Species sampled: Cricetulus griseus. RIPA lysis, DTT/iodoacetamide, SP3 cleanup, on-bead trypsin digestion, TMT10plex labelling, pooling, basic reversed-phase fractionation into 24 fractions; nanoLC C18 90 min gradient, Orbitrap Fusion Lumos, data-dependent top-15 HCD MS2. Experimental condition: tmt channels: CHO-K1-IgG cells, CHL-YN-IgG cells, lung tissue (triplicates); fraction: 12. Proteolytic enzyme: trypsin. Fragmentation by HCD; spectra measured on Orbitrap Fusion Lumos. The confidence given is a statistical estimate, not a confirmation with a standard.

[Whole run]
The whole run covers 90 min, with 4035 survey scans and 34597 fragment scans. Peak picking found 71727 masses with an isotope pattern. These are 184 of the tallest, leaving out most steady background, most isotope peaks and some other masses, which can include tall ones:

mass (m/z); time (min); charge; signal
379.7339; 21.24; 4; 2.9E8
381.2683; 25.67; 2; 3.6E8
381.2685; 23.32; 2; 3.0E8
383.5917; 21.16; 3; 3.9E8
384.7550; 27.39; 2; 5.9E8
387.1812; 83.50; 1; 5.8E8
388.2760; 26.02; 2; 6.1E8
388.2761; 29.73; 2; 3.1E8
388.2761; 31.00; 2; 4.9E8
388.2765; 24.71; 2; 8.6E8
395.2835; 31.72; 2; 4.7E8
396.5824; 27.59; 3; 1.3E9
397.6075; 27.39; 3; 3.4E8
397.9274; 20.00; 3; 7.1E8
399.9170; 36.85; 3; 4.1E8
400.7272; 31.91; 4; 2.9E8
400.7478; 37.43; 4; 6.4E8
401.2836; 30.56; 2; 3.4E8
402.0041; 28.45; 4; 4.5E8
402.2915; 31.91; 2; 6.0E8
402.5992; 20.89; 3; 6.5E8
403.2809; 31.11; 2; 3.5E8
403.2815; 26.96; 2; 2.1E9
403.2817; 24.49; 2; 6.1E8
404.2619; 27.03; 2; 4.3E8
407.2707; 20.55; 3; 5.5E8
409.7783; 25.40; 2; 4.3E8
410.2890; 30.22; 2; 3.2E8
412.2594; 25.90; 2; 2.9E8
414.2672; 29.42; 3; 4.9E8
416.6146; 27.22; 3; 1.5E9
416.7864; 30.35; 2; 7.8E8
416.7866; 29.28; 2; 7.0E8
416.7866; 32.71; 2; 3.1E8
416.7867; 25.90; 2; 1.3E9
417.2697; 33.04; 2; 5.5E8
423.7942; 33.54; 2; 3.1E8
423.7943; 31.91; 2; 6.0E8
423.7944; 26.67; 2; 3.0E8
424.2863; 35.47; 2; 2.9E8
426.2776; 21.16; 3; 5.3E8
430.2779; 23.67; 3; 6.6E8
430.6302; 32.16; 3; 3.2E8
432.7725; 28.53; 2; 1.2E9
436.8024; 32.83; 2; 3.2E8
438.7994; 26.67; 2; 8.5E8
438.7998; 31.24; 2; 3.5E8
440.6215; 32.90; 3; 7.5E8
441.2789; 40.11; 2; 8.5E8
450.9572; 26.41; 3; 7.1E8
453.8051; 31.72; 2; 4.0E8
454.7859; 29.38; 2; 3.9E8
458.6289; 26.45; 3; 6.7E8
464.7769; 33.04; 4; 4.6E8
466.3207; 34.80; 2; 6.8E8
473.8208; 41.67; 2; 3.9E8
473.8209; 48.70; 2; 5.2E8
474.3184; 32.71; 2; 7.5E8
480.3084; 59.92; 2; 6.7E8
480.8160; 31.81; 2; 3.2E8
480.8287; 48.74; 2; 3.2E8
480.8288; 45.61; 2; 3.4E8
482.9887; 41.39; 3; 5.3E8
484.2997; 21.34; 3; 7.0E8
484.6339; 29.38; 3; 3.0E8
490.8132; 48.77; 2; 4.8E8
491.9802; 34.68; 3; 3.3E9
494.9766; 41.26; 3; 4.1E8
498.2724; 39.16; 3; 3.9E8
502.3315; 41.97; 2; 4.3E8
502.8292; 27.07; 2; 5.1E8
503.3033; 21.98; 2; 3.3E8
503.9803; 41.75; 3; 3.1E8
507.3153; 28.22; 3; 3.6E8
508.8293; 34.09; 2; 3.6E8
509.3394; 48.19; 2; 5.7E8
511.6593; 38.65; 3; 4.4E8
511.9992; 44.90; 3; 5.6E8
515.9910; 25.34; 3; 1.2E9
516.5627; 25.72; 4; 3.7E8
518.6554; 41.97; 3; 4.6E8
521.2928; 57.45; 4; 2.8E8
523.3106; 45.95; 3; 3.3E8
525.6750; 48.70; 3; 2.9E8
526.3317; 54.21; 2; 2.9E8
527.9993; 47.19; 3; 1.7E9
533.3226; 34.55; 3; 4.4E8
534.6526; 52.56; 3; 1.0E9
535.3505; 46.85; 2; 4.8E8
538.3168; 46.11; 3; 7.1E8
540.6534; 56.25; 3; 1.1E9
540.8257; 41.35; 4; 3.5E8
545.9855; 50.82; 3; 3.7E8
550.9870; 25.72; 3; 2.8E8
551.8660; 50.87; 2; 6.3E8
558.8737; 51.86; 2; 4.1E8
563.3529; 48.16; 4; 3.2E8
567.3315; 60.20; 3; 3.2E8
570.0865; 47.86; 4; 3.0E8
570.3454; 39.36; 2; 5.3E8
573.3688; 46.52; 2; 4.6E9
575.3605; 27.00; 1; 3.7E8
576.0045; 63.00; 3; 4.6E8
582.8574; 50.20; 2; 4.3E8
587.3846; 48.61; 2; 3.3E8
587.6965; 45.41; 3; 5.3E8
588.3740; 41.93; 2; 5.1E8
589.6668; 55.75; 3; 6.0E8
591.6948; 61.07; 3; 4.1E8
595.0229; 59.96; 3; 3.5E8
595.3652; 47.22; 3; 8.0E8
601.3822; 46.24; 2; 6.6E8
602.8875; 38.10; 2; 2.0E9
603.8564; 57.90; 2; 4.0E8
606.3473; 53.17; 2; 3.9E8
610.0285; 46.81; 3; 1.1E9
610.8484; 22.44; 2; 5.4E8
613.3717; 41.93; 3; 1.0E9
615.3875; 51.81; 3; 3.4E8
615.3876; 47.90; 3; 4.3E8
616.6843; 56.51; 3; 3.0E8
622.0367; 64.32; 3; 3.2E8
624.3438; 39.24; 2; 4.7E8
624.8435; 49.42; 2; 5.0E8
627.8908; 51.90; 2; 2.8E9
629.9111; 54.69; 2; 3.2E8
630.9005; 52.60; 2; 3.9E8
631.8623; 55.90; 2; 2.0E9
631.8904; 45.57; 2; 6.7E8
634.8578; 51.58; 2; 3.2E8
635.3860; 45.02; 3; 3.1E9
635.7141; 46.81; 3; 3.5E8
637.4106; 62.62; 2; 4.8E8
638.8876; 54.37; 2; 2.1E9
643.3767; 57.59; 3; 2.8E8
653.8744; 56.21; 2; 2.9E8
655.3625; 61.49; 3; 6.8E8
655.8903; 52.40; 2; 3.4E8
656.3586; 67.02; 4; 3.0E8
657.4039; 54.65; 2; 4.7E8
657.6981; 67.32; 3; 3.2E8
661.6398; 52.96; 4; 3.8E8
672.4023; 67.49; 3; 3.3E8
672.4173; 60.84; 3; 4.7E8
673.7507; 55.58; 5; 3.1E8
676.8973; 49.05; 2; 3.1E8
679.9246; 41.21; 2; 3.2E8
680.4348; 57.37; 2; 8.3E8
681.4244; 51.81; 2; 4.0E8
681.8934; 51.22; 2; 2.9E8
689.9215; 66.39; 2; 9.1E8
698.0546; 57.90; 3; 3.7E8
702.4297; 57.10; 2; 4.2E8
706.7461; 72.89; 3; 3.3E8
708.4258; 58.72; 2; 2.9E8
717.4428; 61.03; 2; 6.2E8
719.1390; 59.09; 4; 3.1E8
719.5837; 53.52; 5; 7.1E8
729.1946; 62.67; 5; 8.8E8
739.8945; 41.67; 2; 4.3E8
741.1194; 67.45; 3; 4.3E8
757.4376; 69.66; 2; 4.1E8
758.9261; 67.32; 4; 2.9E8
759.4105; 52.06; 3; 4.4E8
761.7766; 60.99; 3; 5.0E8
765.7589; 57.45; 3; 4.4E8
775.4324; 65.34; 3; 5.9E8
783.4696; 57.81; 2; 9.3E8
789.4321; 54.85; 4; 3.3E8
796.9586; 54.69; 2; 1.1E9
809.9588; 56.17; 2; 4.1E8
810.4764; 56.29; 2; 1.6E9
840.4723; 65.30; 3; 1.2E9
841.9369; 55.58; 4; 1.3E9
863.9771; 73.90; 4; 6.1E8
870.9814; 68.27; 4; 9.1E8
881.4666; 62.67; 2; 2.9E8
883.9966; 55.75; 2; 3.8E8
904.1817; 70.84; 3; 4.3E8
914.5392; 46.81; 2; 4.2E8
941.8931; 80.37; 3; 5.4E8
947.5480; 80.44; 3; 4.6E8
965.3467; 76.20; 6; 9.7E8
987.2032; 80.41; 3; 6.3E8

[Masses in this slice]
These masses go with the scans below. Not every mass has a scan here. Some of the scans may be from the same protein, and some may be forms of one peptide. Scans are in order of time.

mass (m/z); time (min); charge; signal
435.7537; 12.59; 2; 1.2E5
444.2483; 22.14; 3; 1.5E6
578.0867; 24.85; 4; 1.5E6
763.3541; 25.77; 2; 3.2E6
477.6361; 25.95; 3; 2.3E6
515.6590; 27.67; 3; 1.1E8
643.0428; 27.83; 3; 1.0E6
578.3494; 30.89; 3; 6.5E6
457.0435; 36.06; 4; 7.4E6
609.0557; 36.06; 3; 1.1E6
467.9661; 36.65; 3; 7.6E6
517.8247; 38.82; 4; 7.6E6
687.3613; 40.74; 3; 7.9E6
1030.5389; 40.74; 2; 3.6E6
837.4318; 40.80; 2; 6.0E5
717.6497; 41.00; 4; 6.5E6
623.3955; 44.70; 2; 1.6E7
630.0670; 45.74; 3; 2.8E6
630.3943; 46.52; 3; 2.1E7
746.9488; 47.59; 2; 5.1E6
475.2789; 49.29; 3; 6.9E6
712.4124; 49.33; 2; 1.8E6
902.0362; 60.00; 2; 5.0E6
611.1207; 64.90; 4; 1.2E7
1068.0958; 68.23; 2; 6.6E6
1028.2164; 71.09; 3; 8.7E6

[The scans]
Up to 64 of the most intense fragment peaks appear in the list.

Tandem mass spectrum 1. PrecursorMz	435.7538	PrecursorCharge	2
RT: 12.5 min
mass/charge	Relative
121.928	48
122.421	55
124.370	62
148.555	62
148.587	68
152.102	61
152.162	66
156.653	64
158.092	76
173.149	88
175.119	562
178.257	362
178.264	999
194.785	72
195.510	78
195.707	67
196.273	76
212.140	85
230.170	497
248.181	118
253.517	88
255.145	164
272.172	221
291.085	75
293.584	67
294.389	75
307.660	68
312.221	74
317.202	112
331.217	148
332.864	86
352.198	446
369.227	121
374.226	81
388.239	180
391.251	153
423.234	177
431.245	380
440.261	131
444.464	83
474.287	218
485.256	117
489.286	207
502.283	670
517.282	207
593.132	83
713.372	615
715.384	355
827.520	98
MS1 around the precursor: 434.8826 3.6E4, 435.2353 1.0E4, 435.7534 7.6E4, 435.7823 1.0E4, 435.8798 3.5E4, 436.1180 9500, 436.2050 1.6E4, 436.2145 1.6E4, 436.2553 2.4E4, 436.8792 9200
Proposed peptides:
1. [+229.1629]-SGGAPPR: 30%
2. [+229.1629]-SGAGPPR: 20%
Two adjacent residues could be the other way round.
Fragment annotation, taking the likeliest candidate:
502.283 → b4
175.119 → y1
230.170 → whole tag
352.198 → y3-NH3
431.245 → b3
272.172 → y2
474.287 → a4
423.234 → y4-NH3
255.145 → y2-NH3
440.261 → y4
369.227 → y3
317.202 → b1
374.226 → b2
158.092 → y1-NH3

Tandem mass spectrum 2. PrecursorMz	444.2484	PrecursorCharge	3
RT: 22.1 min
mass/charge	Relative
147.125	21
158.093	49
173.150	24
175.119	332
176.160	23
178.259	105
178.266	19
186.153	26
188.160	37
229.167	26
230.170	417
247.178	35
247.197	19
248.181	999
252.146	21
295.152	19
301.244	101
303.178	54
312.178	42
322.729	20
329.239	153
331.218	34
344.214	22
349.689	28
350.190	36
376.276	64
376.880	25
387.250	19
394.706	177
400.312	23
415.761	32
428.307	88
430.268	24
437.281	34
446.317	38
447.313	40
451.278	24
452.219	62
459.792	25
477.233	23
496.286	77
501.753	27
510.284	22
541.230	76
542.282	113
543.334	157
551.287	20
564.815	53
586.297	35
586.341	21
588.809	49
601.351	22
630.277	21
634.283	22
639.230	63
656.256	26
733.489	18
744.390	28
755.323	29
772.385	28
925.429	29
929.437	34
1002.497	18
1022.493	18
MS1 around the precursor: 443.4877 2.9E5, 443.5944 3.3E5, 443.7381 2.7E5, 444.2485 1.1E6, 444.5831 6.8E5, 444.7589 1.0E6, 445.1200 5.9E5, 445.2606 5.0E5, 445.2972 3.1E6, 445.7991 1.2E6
Proposed peptides: unassigned

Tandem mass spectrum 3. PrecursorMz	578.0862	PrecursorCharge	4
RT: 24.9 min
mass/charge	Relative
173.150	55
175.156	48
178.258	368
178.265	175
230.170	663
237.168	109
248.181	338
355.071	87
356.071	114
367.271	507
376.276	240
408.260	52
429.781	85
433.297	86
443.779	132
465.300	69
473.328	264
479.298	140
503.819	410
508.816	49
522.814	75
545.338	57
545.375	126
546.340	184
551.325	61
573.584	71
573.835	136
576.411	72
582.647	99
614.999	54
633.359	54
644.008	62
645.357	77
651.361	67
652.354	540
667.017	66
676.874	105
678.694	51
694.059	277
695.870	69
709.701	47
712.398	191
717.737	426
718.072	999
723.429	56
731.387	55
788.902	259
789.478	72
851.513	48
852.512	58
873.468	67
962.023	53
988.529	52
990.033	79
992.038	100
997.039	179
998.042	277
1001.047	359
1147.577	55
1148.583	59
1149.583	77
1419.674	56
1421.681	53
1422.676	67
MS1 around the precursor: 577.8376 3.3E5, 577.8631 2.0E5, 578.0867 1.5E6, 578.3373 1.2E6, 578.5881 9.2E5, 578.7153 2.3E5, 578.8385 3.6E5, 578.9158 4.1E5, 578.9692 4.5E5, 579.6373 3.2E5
Proposed peptides:
1. [+229.1629]-GGK[+229.1629]GGAASGSDSADK[+229.1629]K[+229.1629]: 99%
Source protein: Peptidyl-prolyl cis-trans isomerase (Pin4, A0A061HZ94)
Fragment annotation:
230.170 → whole tag
652.354 → b11²⁺
367.271 → y2²⁺
503.819 → y5²⁺
788.902 → b14²⁺
376.276 → y1
712.398 → y10²⁺
479.298 → b7²⁺
573.835 → parent-NH3⁴⁺
443.779 → b6²⁺
676.874 → y9²⁺
645.357 → b15³⁺
522.814 → b8²⁺
573.584 → parent-H2O⁴⁺
695.870 → b12²⁺
551.325 → b9²⁺
731.387 → b13²⁺
633.359 → y8²⁺
408.260 → b5²⁺

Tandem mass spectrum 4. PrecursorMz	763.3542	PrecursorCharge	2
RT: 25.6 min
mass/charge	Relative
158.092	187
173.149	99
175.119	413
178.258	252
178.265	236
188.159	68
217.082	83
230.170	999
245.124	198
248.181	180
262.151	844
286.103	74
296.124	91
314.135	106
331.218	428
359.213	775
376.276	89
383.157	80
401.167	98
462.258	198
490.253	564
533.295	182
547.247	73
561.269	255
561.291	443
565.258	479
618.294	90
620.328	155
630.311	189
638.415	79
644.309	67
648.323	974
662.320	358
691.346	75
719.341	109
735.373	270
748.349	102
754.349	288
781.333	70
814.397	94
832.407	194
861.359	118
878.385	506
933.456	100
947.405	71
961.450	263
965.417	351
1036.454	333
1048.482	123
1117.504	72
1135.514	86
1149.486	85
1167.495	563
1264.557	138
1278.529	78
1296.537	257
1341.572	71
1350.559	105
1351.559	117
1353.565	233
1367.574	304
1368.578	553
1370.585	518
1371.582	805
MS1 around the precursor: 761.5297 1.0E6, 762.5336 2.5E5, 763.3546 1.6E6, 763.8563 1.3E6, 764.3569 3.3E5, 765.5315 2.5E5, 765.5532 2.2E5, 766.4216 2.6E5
Proposed peptides:
1. [+229.1629]-EMASPSESSESR: 99%
Source protein: SEC23-interacting protein isoform X1 (Sec23ip, A0A8C2MIY7)
Fragment annotation:
230.170 → whole tag
648.323 → b4
262.151 → y2
359.213 → b1
490.253 → b2
1167.495 → y11
878.385 → y8
565.258 → y5
561.291 → b3
331.218 → a1
175.119 → y1
965.417 → y9
1036.454 → y10
754.349 → parent-H2O²⁺
961.450 → b7
245.124 → y2-NH3
462.258 → a2
832.407 → b6
630.311 → b4-H2O
158.092 → y1-NH3
533.295 → a3
620.328 → a4
1264.557 → b10
1048.482 → b8
861.359 → y8-NH3
314.135 → int(PSE)
933.456 → a7
401.167 → int(SPSE)
814.397 → b6-H2O
296.124 → int(PSE-H2O)
1135.514 → b9
1149.486 → y11-H2O
217.082 → int(SE)
547.247 → y5-H2O
1117.504 → b9-H2O
947.405 → y9-H2O
781.333 → y7

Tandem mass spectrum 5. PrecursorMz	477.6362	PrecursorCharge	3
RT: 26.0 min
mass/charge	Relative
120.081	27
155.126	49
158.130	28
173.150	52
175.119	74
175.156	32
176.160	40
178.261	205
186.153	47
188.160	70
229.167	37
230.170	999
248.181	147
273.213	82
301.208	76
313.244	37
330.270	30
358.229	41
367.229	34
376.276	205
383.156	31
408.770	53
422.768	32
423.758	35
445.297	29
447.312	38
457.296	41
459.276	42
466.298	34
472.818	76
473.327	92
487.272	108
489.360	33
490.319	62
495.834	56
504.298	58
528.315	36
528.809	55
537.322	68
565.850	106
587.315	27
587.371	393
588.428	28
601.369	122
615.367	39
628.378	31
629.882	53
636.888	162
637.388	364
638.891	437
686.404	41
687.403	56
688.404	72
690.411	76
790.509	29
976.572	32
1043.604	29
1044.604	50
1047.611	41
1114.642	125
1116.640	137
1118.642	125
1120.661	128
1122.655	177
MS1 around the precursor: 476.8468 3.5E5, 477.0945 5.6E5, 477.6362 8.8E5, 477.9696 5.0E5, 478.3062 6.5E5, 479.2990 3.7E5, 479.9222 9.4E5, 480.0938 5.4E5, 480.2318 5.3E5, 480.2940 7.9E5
Proposed peptides:
1. [+229.1629]-AGEK[+229.1629]PNK[+229.1629]: 99%
Source protein: CTD small phosphatase-like protein 2 (Ctdspl2, A0A3L7HEM4)
Fragment annotation:
230.170 → whole tag
587.371 → y3
376.276 → y1
487.272 → b3
565.850 → y6²⁺
273.213 → a1
301.208 → b1
472.818 → y4²⁺
490.319 → y2
459.276 → a3
358.229 → b2
528.315 → b6²⁺
422.768 → b4²⁺

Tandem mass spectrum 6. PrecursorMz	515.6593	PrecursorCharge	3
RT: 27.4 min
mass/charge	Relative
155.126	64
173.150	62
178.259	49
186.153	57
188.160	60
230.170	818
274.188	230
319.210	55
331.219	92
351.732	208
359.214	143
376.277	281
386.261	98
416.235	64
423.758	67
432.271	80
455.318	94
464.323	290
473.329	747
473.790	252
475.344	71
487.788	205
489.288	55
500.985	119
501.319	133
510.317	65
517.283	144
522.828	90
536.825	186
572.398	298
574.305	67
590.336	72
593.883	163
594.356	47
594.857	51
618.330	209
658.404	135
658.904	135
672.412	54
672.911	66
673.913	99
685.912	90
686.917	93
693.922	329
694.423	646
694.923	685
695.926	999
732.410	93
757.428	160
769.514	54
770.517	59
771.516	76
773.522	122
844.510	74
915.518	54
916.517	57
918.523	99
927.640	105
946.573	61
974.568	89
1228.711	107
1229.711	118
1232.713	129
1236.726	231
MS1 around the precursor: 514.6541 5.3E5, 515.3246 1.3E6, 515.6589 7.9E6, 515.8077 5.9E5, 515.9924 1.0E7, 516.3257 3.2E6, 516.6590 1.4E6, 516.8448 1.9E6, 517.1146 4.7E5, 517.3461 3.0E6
Proposed peptides:
1. [+229.1629]-EGTTPK[+229.1629]PK[+229.1629]: 99%
Source protein: Ribosomal protein L37 (H671_2g5839, A0A061IIC3)
Fragment annotation:
230.170 → whole tag
473.329 → y2
464.323 → y4²⁺
376.277 → y1
618.330 → b4
536.825 → b6²⁺
593.883 → y7²⁺
517.283 → b3
359.214 → b1
927.640 → y4
455.318 → y2-H2O
331.219 → a1
590.336 → a4
416.235 → b2
489.288 → a3

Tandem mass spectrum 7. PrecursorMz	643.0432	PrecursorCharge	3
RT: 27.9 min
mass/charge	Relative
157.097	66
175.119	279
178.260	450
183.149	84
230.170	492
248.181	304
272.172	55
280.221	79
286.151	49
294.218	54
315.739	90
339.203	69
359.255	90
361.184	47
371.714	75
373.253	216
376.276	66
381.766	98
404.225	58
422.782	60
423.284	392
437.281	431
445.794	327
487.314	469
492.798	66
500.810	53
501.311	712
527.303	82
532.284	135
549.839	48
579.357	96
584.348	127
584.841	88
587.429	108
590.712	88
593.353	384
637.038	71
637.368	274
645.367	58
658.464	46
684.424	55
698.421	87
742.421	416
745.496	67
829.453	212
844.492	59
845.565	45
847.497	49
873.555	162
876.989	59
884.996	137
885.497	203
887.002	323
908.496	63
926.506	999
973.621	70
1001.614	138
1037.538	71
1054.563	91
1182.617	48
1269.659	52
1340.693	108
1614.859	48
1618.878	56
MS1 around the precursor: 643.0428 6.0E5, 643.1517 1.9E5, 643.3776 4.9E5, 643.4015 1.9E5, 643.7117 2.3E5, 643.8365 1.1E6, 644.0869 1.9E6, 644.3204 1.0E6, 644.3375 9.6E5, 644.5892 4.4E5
Proposed peptides:
1. [+229.1629]-K[+229.1629]ASQQPSPIQTQR: 99%
Source protein: CTD small phosphatase-like protein 2 (Ctdspl2, A0A3L7HEM4)
Fragment annotation:
926.506 → y8
501.311 → b5²⁺
230.170 → whole tag
437.281 → b4²⁺
742.421 → y6
593.353 → b7²⁺
175.119 → y1
637.368 → parent-NH3³⁺
373.253 → b3²⁺
829.453 → y7
873.555 → b4
1001.614 → b5
532.284 → y4
584.348 → b7-H2O²⁺
587.429 → b1
1340.693 → y12
1054.563 → y9
584.841 → b7-NH3²⁺
698.421 → b9²⁺
371.714 → y6²⁺
637.038 → parent-H2O³⁺
1037.538 → y9-NH3
973.621 → a5
339.203 → int(PIQ)
745.496 → b3
492.798 → b5-NH3²⁺
908.496 → y8-H2O
645.367 → y5
404.225 → y3
294.218 → b1²⁺
1269.659 → y11
286.151 → y2-NH3
549.839 → b6²⁺
1182.617 → y10
658.464 → b2
845.565 → a4

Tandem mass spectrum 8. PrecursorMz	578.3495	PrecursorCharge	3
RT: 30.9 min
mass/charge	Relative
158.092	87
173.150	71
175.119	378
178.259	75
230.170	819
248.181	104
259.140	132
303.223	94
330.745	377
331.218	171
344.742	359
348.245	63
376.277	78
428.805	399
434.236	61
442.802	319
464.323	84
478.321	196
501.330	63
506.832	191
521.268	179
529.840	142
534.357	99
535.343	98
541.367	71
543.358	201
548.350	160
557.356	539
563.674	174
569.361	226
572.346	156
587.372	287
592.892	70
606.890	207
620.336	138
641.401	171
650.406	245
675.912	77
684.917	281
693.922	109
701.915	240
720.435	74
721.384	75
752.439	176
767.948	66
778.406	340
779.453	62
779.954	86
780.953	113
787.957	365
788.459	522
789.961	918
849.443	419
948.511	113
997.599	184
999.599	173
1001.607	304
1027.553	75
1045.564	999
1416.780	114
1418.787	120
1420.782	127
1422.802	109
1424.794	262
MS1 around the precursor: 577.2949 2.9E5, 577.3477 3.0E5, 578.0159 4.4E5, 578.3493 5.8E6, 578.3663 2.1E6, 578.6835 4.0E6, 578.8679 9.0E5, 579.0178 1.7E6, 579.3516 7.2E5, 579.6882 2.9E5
Proposed peptides:
1. [+229.1629]-TK[+229.1629]PVAGTVSSATR: 99%
Source protein: Disks large-associated protein 5 (Dlgap5, A0A9J7ET83)
Fragment annotation:
1045.564 → y11
230.170 → whole tag
557.356 → b7²⁺
849.443 → y9
175.119 → y1
344.742 → b2²⁺
778.406 → y8
442.802 → b4²⁺
684.917 → b10-H2O²⁺
650.406 → b9²⁺
701.915 → y12²⁺
606.890 → b8²⁺
478.321 → b5²⁺
506.832 → b6²⁺
521.268 → y5
641.401 → b9-H2O²⁺
331.218 → b1
548.350 → b7-H2O²⁺
572.346 → parent-H2O³⁺
620.336 → y6
259.140 → y2-NH3
948.511 → y10
693.922 → b10²⁺
303.223 → a1
158.092 → y1-NH3
721.384 → y7
1027.553 → y11-H2O
720.435 → b11-H2O²⁺
434.236 → y4

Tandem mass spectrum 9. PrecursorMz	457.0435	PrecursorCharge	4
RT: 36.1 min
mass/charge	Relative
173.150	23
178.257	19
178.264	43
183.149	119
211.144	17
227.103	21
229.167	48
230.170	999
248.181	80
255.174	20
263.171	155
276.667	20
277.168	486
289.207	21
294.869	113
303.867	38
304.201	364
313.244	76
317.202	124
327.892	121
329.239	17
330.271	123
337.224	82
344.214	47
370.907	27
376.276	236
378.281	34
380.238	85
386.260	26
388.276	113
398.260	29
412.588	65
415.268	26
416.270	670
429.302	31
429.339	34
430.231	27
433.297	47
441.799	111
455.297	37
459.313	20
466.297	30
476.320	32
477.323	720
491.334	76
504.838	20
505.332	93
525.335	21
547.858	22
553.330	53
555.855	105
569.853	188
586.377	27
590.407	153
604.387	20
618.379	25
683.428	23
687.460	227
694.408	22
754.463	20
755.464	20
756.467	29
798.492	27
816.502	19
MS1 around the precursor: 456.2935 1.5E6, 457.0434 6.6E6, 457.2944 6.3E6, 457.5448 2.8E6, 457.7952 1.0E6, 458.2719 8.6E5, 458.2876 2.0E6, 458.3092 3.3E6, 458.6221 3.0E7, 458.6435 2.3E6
Proposed peptides:
1. [+229.1629]-SVHK[+229.1629]VEPITK[+229.1629]: 99%
Source protein: Proteasome subunit alpha type-2 (Psma2, A0A8C2N0W5)
Fragment annotation:
230.170 → whole tag
477.323 → y2
416.270 → b2
277.168 → b3²⁺
304.201 → b4³⁺
376.276 → y1
687.460 → y4
569.853 → b6²⁺
590.407 → y3
317.202 → b1
183.149 → int(PI-CO)
388.276 → a2
505.332 → b5²⁺
380.238 → b6³⁺
337.224 → b5³⁺
412.588 → b7³⁺
553.330 → b3
398.260 → b2-H2O
798.492 → y5-H2O
586.377 → int(K[+229.1629]VE)
618.379 → b7²⁺
683.428 → int(K[+229.1629]VEP)
289.207 → a1
525.335 → a3
227.103 → int(EP)
459.313 → y2-H2O
816.502 → y5
211.144 → int(PI)

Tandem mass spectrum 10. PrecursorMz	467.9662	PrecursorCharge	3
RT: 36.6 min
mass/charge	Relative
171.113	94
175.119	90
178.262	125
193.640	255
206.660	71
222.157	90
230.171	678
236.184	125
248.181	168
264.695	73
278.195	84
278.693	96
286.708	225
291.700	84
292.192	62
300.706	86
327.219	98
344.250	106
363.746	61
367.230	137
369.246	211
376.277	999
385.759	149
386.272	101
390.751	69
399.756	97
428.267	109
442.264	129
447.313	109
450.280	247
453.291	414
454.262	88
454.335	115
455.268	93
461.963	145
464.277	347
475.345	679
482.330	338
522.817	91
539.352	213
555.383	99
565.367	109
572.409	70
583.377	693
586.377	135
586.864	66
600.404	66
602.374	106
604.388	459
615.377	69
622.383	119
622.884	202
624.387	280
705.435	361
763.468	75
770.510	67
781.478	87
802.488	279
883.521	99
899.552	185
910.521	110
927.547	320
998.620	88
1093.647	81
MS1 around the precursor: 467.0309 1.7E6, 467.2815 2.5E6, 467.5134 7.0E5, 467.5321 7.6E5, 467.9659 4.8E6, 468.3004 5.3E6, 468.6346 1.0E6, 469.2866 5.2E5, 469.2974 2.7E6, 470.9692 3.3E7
Proposed peptides:
1. [+229.1629]-RLTPTEVK[+229.1629]: 99%
Source protein: Proteasome subunit alpha type-2 (Psma2, A0A8C2N0W5)
Fragment annotation:
376.277 → y1
583.377 → b3-NH3
475.345 → y2
230.171 → whole tag
604.388 → y3
705.435 → y4
464.277 → b6²⁺
482.330 → b2-NH3
927.547 → b6
802.488 → y5
193.640 → b1²⁺
899.552 → a6
461.963 → parent-H2O³⁺
586.377 → y3-H2O
910.521 → b6-NH3
386.272 → b1
399.756 → b5²⁺
455.268 → b6-H2O²⁺
781.478 → b5-NH3
300.706 → b3²⁺
291.700 → b3-H2O²⁺
572.409 → a3
390.751 → b5-H2O²⁺
600.404 → b3
292.192 → b3-NH3²⁺

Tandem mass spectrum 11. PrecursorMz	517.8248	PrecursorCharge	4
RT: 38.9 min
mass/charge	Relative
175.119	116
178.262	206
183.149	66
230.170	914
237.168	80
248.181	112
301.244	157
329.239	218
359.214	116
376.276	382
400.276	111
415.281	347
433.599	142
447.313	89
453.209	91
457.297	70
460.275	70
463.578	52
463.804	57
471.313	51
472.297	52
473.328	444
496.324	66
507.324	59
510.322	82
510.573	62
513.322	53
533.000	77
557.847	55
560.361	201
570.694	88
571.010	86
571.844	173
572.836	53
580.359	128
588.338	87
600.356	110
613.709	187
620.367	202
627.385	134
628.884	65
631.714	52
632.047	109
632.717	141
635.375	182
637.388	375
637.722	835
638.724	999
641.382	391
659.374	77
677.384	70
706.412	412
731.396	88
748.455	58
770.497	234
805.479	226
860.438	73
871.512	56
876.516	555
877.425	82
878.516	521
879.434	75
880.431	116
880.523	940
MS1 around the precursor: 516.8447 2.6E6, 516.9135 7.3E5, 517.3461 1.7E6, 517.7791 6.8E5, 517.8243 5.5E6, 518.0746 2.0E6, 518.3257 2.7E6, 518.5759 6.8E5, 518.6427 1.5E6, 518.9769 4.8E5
Proposed peptides:
1. [+229.1629]-EIK[+229.1629]PSERPLSPK[+229.1629]: 99%
Source protein: Rho guanine nucleotide exchange factor 6-like protein (H671_xg19914, A0A061HYN6)
Fragment annotation:
230.170 → whole tag
473.328 → y2
641.382 → b7-NH3²⁺
376.276 → y1
415.281 → b3²⁺
770.497 → y5
620.367 → y9²⁺
560.361 → y3
571.844 → b6²⁺
433.599 → b7³⁺
359.214 → b1
570.694 → y11³⁺
237.168 → y2²⁺
533.000 → y10³⁺
507.324 → b5²⁺
463.804 → b4²⁺
513.322 → parent-H2O⁴⁺
472.297 → b2

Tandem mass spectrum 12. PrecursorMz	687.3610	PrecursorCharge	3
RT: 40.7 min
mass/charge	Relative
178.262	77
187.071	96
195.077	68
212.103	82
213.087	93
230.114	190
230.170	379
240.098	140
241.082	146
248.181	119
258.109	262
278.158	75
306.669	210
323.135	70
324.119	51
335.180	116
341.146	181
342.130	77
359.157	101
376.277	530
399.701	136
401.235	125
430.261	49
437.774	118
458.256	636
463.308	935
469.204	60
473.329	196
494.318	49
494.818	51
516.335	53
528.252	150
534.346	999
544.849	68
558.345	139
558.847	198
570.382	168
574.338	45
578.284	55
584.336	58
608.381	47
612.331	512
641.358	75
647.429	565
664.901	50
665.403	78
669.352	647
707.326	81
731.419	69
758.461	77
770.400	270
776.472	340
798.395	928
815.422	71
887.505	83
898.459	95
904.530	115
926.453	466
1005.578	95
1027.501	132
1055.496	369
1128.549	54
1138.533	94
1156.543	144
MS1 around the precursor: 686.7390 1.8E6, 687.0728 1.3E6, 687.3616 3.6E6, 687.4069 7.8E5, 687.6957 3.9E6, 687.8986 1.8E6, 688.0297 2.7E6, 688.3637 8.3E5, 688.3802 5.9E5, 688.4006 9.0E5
Proposed peptides:
1. [+229.1629]-GGGGPGGEQETQELASK[+229.1629]: 99%
Source protein: Purine rich element binding protein B (A0A8C2L9N9)
Fragment annotation:
534.346 → y3
463.308 → y2
798.395 → b8
669.352 → b7
458.256 → b4
647.429 → y4
376.277 → y1
612.331 → b6
926.453 → b9
230.170 → whole tag
1055.496 → b10
776.472 → y5
770.400 → a8
258.109 → int(EQ)
230.114 → int(TQ)
341.146 → int(PGGE)
1156.543 → b11
240.098 → int(EQ-H2O)
1027.501 → a10
401.235 → b3
904.530 → y6
359.157 → int(QET)
187.071 → int(GE)
898.459 → a9
1005.578 → y7
1138.533 → b11-H2O
887.505 → y6-NH3
212.103 → int(GGP)
758.461 → y5-H2O
641.358 → a7
469.204 → int(PGGEQ)
584.336 → a6
1128.549 → a11
516.335 → y3-H2O
430.261 → a4

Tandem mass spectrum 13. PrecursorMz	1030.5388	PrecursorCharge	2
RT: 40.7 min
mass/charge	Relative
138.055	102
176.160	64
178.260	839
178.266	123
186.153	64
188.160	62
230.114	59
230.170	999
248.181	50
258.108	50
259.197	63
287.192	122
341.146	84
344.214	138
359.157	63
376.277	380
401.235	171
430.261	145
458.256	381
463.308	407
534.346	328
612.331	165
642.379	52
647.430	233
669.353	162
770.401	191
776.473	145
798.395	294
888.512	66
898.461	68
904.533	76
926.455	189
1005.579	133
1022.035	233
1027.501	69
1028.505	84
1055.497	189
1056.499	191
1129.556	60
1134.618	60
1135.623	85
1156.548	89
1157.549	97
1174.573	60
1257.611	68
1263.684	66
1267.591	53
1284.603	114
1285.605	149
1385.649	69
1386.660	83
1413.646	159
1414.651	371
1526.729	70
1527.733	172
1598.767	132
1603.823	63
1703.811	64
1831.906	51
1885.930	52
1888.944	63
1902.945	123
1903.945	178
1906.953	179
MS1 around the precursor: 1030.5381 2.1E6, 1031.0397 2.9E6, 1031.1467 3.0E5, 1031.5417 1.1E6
Same neutral mass as scan 12, in a different charge state and at about the same time. The peaks in common include that scan's b11, y1, y2, y3, y4, y5, y6 and y7.
Proposed peptides:
1. [+229.1629]-GGGGPGGEQETQELASK[+229.1629]: 99%
Source protein: Purine rich element binding protein B (A0A8C2L9N9)
Fragment annotation:
230.170 → whole tag
463.308 → y2
458.256 → b4
376.277 → y1
534.346 → y3
798.395 → b8
647.430 → y4
1056.499 → b10 M+1
770.401 → a8
926.455 → b9
1055.497 → b10
401.235 → b3
612.331 → b6
669.353 → b7
1413.646 → b13
1285.605 → b12 M+1
776.473 → y5
430.261 → a4
344.214 → b2
1005.579 → y7
287.192 → b1
1284.603 → b12
1157.549 → b11 M+1
1156.548 → b11
1028.505 → a10 M+1
341.146 → int(PGGE)
1386.660 → a13 M+1
904.533 → y6
1526.729 → b14
1027.501 → a10
1385.649 → a13
898.461 → a9
259.197 → a1
359.157 → int(QET)
1134.618 → y8
230.114 → int(TQ)
258.108 → int(EQ)

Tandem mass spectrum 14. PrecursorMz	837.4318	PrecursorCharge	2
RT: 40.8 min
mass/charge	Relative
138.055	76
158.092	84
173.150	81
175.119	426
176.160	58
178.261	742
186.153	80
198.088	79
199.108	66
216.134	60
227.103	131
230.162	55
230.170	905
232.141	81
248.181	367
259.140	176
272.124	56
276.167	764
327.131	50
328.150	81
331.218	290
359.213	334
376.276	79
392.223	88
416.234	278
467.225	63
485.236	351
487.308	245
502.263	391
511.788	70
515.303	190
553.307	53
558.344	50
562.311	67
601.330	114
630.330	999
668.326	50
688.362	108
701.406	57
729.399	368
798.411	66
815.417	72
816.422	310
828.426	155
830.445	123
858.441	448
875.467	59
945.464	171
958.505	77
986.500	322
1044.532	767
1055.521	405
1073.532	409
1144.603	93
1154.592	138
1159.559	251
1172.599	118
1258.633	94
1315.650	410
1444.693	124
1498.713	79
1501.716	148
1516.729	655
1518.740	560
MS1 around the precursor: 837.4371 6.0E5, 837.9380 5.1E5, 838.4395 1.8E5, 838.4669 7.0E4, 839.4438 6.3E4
Proposed peptides:
1. [+229.1629]-EGVDVEQSVPETR: 99%
Source protein: SAM and SH3 domain-containing protein 1 (LOC100763181, A0A9J7JDN0)
Fragment annotation:
630.330 → b4
230.170 → whole tag
1044.532 → y9
276.167 → y2
858.441 → b6
175.119 → y1
1315.650 → y12
1073.532 → b8
1055.521 → b8-H2O
502.263 → y4
729.399 → b5
485.236 → y4-NH3
359.213 → b1
986.500 → b7
816.422 → y7
331.218 → a1
416.234 → b2
1159.559 → y10
487.308 → a3
515.303 → b3
259.140 → y2-NH3
945.464 → y8
828.426 → parent-H2O²⁺
1154.592 → b9-H2O
227.103 → int(PE)
830.445 → a6
1172.599 → b9
601.330 → y5
688.362 → y6
1258.633 → y11
1144.603 → a9
158.092 → y1-NH3
328.150 → int(PET)
958.505 → a7
199.108 → int(PE-CO)
798.411 → y7-H2O
701.406 → a5
272.124 → int(GVD)

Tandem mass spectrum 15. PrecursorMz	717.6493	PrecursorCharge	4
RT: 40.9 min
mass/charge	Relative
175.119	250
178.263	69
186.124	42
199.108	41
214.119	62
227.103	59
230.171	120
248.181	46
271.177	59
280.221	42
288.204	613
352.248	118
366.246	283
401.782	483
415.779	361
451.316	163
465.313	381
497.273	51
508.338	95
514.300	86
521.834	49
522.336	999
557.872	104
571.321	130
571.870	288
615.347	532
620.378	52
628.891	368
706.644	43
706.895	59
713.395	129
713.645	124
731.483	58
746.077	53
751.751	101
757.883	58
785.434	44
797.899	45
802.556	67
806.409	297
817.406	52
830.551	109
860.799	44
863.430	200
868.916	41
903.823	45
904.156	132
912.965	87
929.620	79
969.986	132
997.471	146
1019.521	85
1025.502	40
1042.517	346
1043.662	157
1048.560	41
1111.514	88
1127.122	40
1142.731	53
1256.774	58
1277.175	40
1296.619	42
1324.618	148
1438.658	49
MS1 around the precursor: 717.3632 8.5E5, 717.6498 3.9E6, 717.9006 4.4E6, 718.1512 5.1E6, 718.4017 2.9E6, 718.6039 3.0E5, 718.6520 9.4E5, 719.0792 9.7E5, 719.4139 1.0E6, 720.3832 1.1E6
Proposed peptides:
1. [+229.1629]-K[+229.1629]GSVVNVNPTNTRPQSDTPEIR: 99%
Source protein: non-specific serine/threonine protein kinase (Map4k4, A0A9J7EZ53)
Fragment annotation:
522.336 → b6²⁺
288.204 → y2
615.347 → y5
465.313 → b5²⁺
628.891 → b8²⁺
415.779 → b4²⁺
1042.517 → y9
806.409 → y14²⁺
571.870 → b7²⁺
366.246 → b3²⁺
175.119 → y1
863.430 → y15²⁺
1043.662 → b6
969.986 → y17²⁺
230.171 → whole tag
830.551 → b4
751.751 → b17³⁺
912.965 → y16²⁺
514.300 → y4
1019.521 → y18²⁺
929.620 → b5
802.556 → a4
214.119 → int(VN)
227.103 → int(PE)
271.177 → y2-NH3
731.483 → b3
1256.774 → b8
757.883 → y13²⁺
1142.731 → b7
817.406 → y7
620.378 → b8-NH3²⁺
497.273 → y4-NH3
797.899 → y14-NH3²⁺
785.434 → b18³⁺
860.799 → b20³⁺
186.124 → int(VN-CO)
199.108 → int(PT)
1127.122 → b17²⁺

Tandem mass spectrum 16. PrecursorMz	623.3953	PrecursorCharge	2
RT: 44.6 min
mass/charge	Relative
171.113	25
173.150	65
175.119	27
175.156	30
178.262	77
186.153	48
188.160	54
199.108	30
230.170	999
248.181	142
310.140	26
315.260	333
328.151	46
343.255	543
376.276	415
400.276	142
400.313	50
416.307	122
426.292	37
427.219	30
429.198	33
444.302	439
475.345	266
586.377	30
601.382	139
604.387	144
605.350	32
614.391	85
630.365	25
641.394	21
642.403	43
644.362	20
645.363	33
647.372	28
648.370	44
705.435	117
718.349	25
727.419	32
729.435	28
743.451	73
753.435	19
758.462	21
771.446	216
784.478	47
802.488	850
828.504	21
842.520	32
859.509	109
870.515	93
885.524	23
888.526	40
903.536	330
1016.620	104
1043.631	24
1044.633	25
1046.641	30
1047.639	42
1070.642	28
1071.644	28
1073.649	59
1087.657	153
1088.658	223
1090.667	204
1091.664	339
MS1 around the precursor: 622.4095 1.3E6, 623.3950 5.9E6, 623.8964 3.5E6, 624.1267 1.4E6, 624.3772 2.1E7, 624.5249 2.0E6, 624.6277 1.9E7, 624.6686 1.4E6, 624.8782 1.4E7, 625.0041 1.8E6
Relative to scan 10, the neutral mass is about 156.10 Da lighter. Shared peaks include that scan's y1, y2, y3, y4 and y5. Moved by the same mass: that scan's b3 to 444.302 (b2 here), b6 to 771.446 (b5 here).
Proposed peptides:
1. [+229.1629]-LTPTEVK[+229.1629]: 99%
Source protein: Proteasome subunit alpha type-2 (Psma2, A0A8C2N0W5)
Fragment annotation:
230.170 → whole tag
802.488 → y5
343.255 → b1
444.302 → b2
376.276 → y1
315.260 → a1
903.536 → y6
475.345 → y2
771.446 → b5
604.387 → y3
416.307 → a2
705.435 → y4
870.515 → b6
614.391 → parent-H2O²⁺
743.451 → a5
784.478 → y5-H2O
328.151 → int(PTE)
642.403 → b4
426.292 → b2-H2O
429.198 → int(TPTE)
842.520 → a6
199.108 → int(TP)
427.219 → int(PTEV)
586.377 → y3-H2O
310.140 → int(PTE-H2O)
171.113 → int(TP-CO)
885.524 → y6-H2O
753.435 → b5-H2O

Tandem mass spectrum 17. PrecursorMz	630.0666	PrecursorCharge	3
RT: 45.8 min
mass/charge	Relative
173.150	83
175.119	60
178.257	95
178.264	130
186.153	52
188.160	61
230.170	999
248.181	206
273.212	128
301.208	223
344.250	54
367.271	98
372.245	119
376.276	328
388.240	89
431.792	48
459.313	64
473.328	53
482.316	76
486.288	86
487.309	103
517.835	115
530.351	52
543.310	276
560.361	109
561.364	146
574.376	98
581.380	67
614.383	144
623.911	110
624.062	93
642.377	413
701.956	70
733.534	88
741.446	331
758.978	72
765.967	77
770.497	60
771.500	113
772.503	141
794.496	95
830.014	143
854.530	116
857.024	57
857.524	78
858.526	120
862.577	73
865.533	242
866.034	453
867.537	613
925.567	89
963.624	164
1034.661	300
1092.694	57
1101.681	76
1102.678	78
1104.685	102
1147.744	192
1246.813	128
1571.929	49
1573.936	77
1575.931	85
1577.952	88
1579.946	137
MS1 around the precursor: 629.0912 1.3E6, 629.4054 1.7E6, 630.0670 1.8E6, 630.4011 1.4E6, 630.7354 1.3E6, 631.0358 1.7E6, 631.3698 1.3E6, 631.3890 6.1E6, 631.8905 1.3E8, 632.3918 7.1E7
Proposed peptides:
1. [+229.1629]-AANGVVLATEK[+229.1629]K[+229.1629]: 99%
Source protein: Proteasome subunit alpha type-2 (Psma2, A0A8C2N0W5)
Fragment annotation:
230.170 → whole tag
642.377 → b5
741.446 → b6
376.276 → y1
1034.661 → y5
543.310 → b4
301.208 → b1
1147.744 → y6
963.624 → y4
614.383 → a5
1246.813 → y7
273.212 → a1
372.245 → b2
854.530 → b7
517.835 → y5²⁺
623.911 → y7²⁺
487.309 → int(EK[+229.1629])
367.271 → y2²⁺
574.376 → y6²⁺
794.496 → y11²⁺
624.062 → parent-H2O³⁺
925.567 → b8
733.534 → y2
486.288 → b3
482.316 → y4²⁺
862.577 → y3
758.978 → y10²⁺
701.956 → y9²⁺
459.313 → int(EK[+229.1629]-CO)
344.250 → a2
431.792 → y3²⁺

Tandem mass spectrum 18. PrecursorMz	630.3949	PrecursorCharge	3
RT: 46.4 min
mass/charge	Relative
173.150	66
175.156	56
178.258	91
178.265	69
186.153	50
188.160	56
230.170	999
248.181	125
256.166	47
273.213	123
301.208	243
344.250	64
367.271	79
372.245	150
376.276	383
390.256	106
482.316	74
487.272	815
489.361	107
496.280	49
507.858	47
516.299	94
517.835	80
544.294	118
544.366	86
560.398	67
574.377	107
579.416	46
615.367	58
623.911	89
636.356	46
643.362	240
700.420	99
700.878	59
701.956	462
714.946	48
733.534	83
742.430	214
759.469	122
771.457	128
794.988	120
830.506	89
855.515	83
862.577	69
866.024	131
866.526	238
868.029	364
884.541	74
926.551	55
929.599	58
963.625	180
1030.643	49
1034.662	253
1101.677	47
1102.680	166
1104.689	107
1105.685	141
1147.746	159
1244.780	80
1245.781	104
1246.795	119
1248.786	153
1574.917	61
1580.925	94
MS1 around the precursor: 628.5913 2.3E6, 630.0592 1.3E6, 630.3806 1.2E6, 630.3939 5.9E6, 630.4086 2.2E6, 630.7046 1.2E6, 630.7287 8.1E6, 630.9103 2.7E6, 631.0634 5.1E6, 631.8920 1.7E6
Relative to scan 17, the neutral mass is about 0.98 Da heavier. The peaks in common include that scan's y4, y4²⁺, y5, y5²⁺, y6, y6²⁺, y7²⁺ and y9²⁺. Moved by the same mass: scan 17's b3 to 487.272, b4 to 544.294, b5 to 643.362, b6 to 742.430, b7 to 855.515.
Proposed peptides:
1. [+229.1629]-AAN[+0.9840]GVVLATEK[+229.1629]K[+229.1629]: 99%
Source protein: Proteasome subunit alpha type-2 (Psma2, A0A8C2N0W5)
Fragment annotation:
230.170 → whole tag
487.272 → b3
701.956 → y9²⁺
376.276 → y1
1034.662 → y5
301.208 → b1
643.362 → b5
742.430 → b6
963.625 → y4
1147.746 → y6
372.245 → b2
273.213 → a1
759.469 → y10²⁺
794.988 → y11²⁺
544.294 → b4
574.377 → y6²⁺
516.299 → a4
623.911 → y7²⁺
855.515 → b7
733.534 → y2
517.835 → y5²⁺
367.271 → y2²⁺
482.316 → y4²⁺
862.577 → y3
344.250 → a2
615.367 → a5
926.551 → b8
256.166 → int(GVV)

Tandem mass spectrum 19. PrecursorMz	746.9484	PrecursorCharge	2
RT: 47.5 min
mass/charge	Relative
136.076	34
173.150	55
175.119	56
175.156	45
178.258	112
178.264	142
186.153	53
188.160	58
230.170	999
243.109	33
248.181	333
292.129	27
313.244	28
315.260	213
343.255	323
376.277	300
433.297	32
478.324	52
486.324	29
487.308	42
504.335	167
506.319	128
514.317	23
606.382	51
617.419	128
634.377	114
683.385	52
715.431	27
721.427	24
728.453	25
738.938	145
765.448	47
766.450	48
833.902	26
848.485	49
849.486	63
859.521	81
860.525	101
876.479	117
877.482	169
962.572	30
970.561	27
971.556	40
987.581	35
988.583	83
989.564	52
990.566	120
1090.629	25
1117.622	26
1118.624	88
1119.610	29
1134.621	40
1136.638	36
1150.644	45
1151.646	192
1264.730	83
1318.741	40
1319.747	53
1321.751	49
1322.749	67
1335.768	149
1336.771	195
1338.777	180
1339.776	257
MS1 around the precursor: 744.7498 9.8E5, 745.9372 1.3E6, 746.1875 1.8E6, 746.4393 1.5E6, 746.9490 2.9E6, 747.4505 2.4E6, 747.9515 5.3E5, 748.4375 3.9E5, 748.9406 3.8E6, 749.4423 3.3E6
Proposed peptides:
1. [+229.1629]-LYQNQLQK[+229.1629]: 99%
Source protein: Torsin (Tor1b, A0A8C2N1C1)
Fragment annotation:
230.170 → whole tag
343.255 → b1
376.277 → y1
315.260 → a1
504.335 → y2
506.319 → b2
617.419 → y3
876.479 → b5
634.377 → b3
859.521 → y5
478.324 → a2
989.564 → b6
606.382 → a3
848.485 → a5
1150.644 → y7
487.308 → y2-NH3
971.556 → b6-H2O
987.581 → y6
136.076 → imm(Y)
486.324 → y2-H2O
970.561 → y6-NH3
1117.622 → b7
728.453 → y4-NH3

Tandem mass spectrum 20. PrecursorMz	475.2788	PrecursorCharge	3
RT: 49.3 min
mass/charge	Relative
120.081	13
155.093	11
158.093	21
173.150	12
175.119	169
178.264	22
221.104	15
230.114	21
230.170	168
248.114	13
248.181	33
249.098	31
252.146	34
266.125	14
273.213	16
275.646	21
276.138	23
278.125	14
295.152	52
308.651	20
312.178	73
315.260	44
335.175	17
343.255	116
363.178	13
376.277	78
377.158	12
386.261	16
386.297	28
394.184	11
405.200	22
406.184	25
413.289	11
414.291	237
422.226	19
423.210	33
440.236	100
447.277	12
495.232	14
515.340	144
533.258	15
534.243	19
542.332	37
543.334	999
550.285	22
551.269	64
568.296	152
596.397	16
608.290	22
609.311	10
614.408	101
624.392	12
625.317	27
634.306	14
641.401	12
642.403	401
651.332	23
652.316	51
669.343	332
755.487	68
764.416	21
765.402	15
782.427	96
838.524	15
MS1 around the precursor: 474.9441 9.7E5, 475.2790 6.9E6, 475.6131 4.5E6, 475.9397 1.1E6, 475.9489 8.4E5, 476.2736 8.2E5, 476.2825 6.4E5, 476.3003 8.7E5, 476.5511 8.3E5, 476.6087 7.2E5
Proposed peptides:
1. [+229.1629]-LAEVLTQQHR: 99%
Source protein: Nucleolar protein 6 (Nol6, A0A8C2MS37)
Fragment annotation:
543.334 → b3
642.403 → b4
669.343 → y5
414.291 → b2
175.119 → y1
230.170 → whole tag
568.296 → y4
515.340 → a3
343.255 → b1
614.408 → a4
440.236 → y3
782.427 → y6
312.178 → y2
755.487 → b5
551.269 → y4-NH3
295.152 → y2-NH3
652.316 → y5-NH3
315.260 → a1
423.210 → y3-NH3
386.297 → a2
651.332 → y5-H2O
276.138 → y4-NH3²⁺
550.285 → y4-H2O
764.416 → y6-H2O
230.114 → int(TQ)
158.093 → y1-NH3
422.226 → y3-H2O
335.175 → y5²⁺
765.402 → y6-NH3
838.524 → b6-H2O
495.232 → int(TQQH)
266.125 → int(QH)
624.392 → b4-H2O
394.184 → int(QQH)

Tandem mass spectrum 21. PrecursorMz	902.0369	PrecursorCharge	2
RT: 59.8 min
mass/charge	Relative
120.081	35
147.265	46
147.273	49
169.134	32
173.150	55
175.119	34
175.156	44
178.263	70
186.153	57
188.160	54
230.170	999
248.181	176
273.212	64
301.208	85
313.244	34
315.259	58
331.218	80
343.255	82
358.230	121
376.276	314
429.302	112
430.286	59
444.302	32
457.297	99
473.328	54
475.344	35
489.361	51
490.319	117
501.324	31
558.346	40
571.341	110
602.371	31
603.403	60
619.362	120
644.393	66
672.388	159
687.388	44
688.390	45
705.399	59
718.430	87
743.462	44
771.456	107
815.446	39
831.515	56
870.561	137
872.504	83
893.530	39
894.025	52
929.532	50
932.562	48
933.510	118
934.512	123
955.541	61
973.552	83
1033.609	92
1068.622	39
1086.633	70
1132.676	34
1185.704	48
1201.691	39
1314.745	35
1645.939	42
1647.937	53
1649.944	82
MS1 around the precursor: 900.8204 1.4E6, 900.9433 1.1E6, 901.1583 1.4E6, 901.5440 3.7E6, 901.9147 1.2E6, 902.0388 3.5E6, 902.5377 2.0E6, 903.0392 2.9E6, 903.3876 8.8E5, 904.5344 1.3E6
Proposed peptides:
1. [+229.1629]-LTSSSIDPGLNIK[+229.1629]: 99%
Source protein: Deoxynucleotidyltransferase terminal-interacting protein 2 (Dnttip2, G3IG95)
Fragment annotation:
230.170 → whole tag
376.276 → y1
870.561 → y6
934.512 → b7 M+1
933.510 → b7
343.255 → b1
603.403 → y3
705.399 → b5
315.259 → a1
894.025 → parent-NH3²⁺ M+1
489.361 → y2
1185.704 → y9
687.388 → b5-H2O
893.530 → parent-NH3²⁺
444.302 → b2
Probable second peptide in the scan: [+229.1629]-AGVNTVTTLVENK[+229.1629] (2+, m/z 902.53): b2 358.230, b3 457.297, y2 490.319, b4 571.341, y3 619.362, b5 672.388, y4 718.430, b6 771.456, y5 831.515, b7 872.504, y6 932.562, b8 973.552, y7 1033.609, b9 1086.633, y8 1132.676, b11 1314.745

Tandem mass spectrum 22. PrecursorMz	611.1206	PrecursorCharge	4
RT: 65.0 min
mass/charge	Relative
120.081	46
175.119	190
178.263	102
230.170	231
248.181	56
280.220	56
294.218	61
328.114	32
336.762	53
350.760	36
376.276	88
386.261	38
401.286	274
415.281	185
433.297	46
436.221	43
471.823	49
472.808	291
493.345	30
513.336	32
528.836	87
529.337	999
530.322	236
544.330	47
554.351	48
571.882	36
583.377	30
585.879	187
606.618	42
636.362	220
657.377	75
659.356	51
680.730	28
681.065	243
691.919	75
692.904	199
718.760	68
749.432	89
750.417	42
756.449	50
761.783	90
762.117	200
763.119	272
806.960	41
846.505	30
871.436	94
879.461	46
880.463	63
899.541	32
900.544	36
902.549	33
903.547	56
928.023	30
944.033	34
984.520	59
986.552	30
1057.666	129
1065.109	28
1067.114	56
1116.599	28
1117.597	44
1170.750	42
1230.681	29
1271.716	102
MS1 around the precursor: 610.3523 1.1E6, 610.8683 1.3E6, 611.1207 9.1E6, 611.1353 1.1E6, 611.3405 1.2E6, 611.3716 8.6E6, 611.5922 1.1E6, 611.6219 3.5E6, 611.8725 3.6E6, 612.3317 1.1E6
Proposed peptides:
1. [+229.1629]-K[+229.1629]LELDIPDDAK[+229.1629]DLIR: 99%
Source protein: Disks large-associated protein 5 (Dlgap5, A0A9J7ET83)
Fragment annotation:
529.337 → b5²⁺
472.808 → y6²⁺
401.286 → y3
681.065 → b12³⁺
530.322 → y7²⁺
230.170 → whole tag
636.362 → y9²⁺
692.904 → y10²⁺
175.119 → y1
585.879 → b6²⁺
415.281 → b3²⁺
1057.666 → b5
1271.716 → y9
871.436 → int(PDDAK[+229.1629]D)
749.432 → b9²⁺
691.919 → b8²⁺
718.760 → b13³⁺
294.218 → b1²⁺
659.356 → int(DDAK[+229.1629])
756.449 → b14³⁺
471.823 → b4²⁺
544.330 → int(DAK[+229.1629])
750.417 → y11²⁺
606.618 → parent-H2O⁴⁺
1170.750 → b6
806.960 → y12²⁺
350.760 → b2²⁺
328.114 → int(PDD)
928.023 → y14²⁺

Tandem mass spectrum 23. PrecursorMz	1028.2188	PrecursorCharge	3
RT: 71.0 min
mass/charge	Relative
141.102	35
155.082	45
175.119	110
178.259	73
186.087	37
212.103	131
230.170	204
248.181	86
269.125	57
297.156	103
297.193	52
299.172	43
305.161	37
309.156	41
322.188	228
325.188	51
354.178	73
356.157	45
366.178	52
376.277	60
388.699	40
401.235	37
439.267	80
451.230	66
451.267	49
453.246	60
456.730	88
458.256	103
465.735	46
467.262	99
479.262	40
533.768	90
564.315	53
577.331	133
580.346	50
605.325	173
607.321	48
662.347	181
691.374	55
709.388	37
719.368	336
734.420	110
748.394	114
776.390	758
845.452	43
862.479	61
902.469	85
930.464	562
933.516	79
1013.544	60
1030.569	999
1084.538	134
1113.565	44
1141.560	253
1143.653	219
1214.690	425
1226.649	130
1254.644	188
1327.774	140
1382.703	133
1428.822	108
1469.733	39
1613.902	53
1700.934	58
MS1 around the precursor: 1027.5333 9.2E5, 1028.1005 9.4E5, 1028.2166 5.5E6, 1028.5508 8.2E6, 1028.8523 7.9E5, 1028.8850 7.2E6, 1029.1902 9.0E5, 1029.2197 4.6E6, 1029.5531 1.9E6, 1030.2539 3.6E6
Proposed peptides:
1. [+229.1629]-GGGGFGGGPGPGGLQSGQTIALPAQGLIEFR: 99%
Source protein: Purine rich element binding protein B (A0A8C2L9N9)
Fragment annotation:
1030.569 → y9
776.390 → b8
930.464 → b10
1214.690 → y11
719.368 → b7
1141.560 → b13
322.188 → y2
1143.653 → y10
230.170 → whole tag
1254.644 → b14
662.347 → b6
605.325 → b5
1327.774 → y12
1084.538 → b12
577.331 → a5
1382.703 → b15
212.103 → int(GGP)
1226.649 → a14
748.394 → a8
175.119 → y1
734.420 → y6
1428.822 → y13
297.156 → int(PAQ)
458.256 → b4
467.262 → y8²⁺
902.469 → a10
933.516 → y8
354.178 → int(PAQG)
451.230 → y3
862.479 → y7
453.246 → int(PGGLQ)
1013.544 → y9-NH3
1700.934 → y16
269.125 → int(GGGP)
691.374 → a7
564.315 → y4
1613.902 → y15
366.178 → int(PGPGG)
325.188 → int(PGGL)
580.346 → int(PAQGLI)
155.082 → int(GP)
1113.565 → a13
299.172 → int(GLQ)
845.452 → y7-NH3
309.156 → int(GPGP)
479.262 → int(PGPGGL)
1469.733 → b16
186.087 → int(GQ)
401.235 → b3
305.161 → y2-NH3

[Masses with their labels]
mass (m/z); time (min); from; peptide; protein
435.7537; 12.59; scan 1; [+229.1629]-SGGAPPR (only a guess); -
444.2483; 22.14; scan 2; not assigned; -
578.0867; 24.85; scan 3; [+229.1629]-GGK[+229.1629]GGAASGSDSADK[+229.1629]K[+229.1629]; Pin4
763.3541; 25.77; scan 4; [+229.1629]-EMASPSESSESR; Sec23ip
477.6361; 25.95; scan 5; [+229.1629]-AGEK[+229.1629]PNK[+229.1629]; Ctdspl2
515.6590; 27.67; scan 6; [+229.1629]-EGTTPK[+229.1629]PK[+229.1629]; Ribosomal protein L37 (A0A061IIC3)
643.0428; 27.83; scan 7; [+229.1629]-K[+229.1629]ASQQPSPIQTQR; Ctdspl2
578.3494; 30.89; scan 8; [+229.1629]-TK[+229.1629]PVAGTVSSATR; Dlgap5
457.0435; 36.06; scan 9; [+229.1629]-SVHK[+229.1629]VEPITK[+229.1629]; Psma2
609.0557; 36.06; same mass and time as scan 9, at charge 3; [+229.1629]-SVHK[+229.1629]VEPITK[+229.1629]; Psma2
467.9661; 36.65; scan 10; [+229.1629]-RLTPTEVK[+229.1629]; Psma2
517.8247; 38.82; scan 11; [+229.1629]-EIK[+229.1629]PSERPLSPK[+229.1629]; Rho guanine nucleotide exchange factor 6-like protein (A0A061HYN6)
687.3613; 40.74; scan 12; [+229.1629]-GGGGPGGEQETQELASK[+229.1629]; Purine rich element binding protein B (A0A8C2L9N9)
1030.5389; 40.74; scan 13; [+229.1629]-GGGGPGGEQETQELASK[+229.1629]; Purine rich element binding protein B (A0A8C2L9N9)
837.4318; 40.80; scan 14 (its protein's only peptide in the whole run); [+229.1629]-EGVDVEQSVPETR; SAM and SH3 domain-containing protein 1 (A0A9J7JDN0) (rests on one peptide)
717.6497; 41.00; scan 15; [+229.1629]-K[+229.1629]GSVVNVNPTNTRPQSDTPEIR; Map4k4
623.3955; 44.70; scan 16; [+229.1629]-LTPTEVK[+229.1629]; Psma2
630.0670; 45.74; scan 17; [+229.1629]-AANGVVLATEK[+229.1629]K[+229.1629]; Psma2
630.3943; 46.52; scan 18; [+229.1629]-AAN[+0.9840]GVVLATEK[+229.1629]K[+229.1629]; Psma2
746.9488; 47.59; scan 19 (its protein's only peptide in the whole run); [+229.1629]-LYQNQLQK[+229.1629]; Tor1b (rests on one peptide)
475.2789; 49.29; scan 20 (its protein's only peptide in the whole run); [+229.1629]-LAEVLTQQHR; Nol6 (rests on one peptide)
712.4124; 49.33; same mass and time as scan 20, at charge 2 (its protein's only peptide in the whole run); [+229.1629]-LAEVLTQQHR; Nol6 (rests on one peptide)
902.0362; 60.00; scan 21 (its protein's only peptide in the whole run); [+229.1629]-LTSSSIDPGLNIK[+229.1629]; Dnttip2 (rests on one peptide)
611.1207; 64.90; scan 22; [+229.1629]-K[+229.1629]LELDIPDDAK[+229.1629]DLIR; Dlgap5
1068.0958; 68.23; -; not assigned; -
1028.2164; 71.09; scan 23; [+229.1629]-GGGGFGGGPGPGGLQSGQTIALPAQGLIEFR; Purine rich element binding protein B (A0A8C2L9N9)

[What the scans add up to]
- Scans 5 and 7: 2 peptides of CTD small phosphatase-like protein 2 (Ctdspl2, A0A3L7HEM4). These scans cover residues 7-19 and 89-95 of its 465 residues.
- Scans 8 and 22: 2 peptides of Disks large-associated protein 5 (Dlgap5, A0A9J7ET83). These scans cover residues 212-224 and 453-467 of its 842 residues.
- Scans 9, 10, 16, 17 and 18: 4 peptides of Proteasome subunit alpha type-2 (Psma2, A0A8C2N0W5). These scans cover residues 57-68, 78-87 and 237-244 of its 251 residues.
- Scans 12, 13 and 23: 2 peptides of Purine rich element binding protein B (A0A8C2L9N9). These scans cover residues 24-40 and 156-186 of its 315 residues.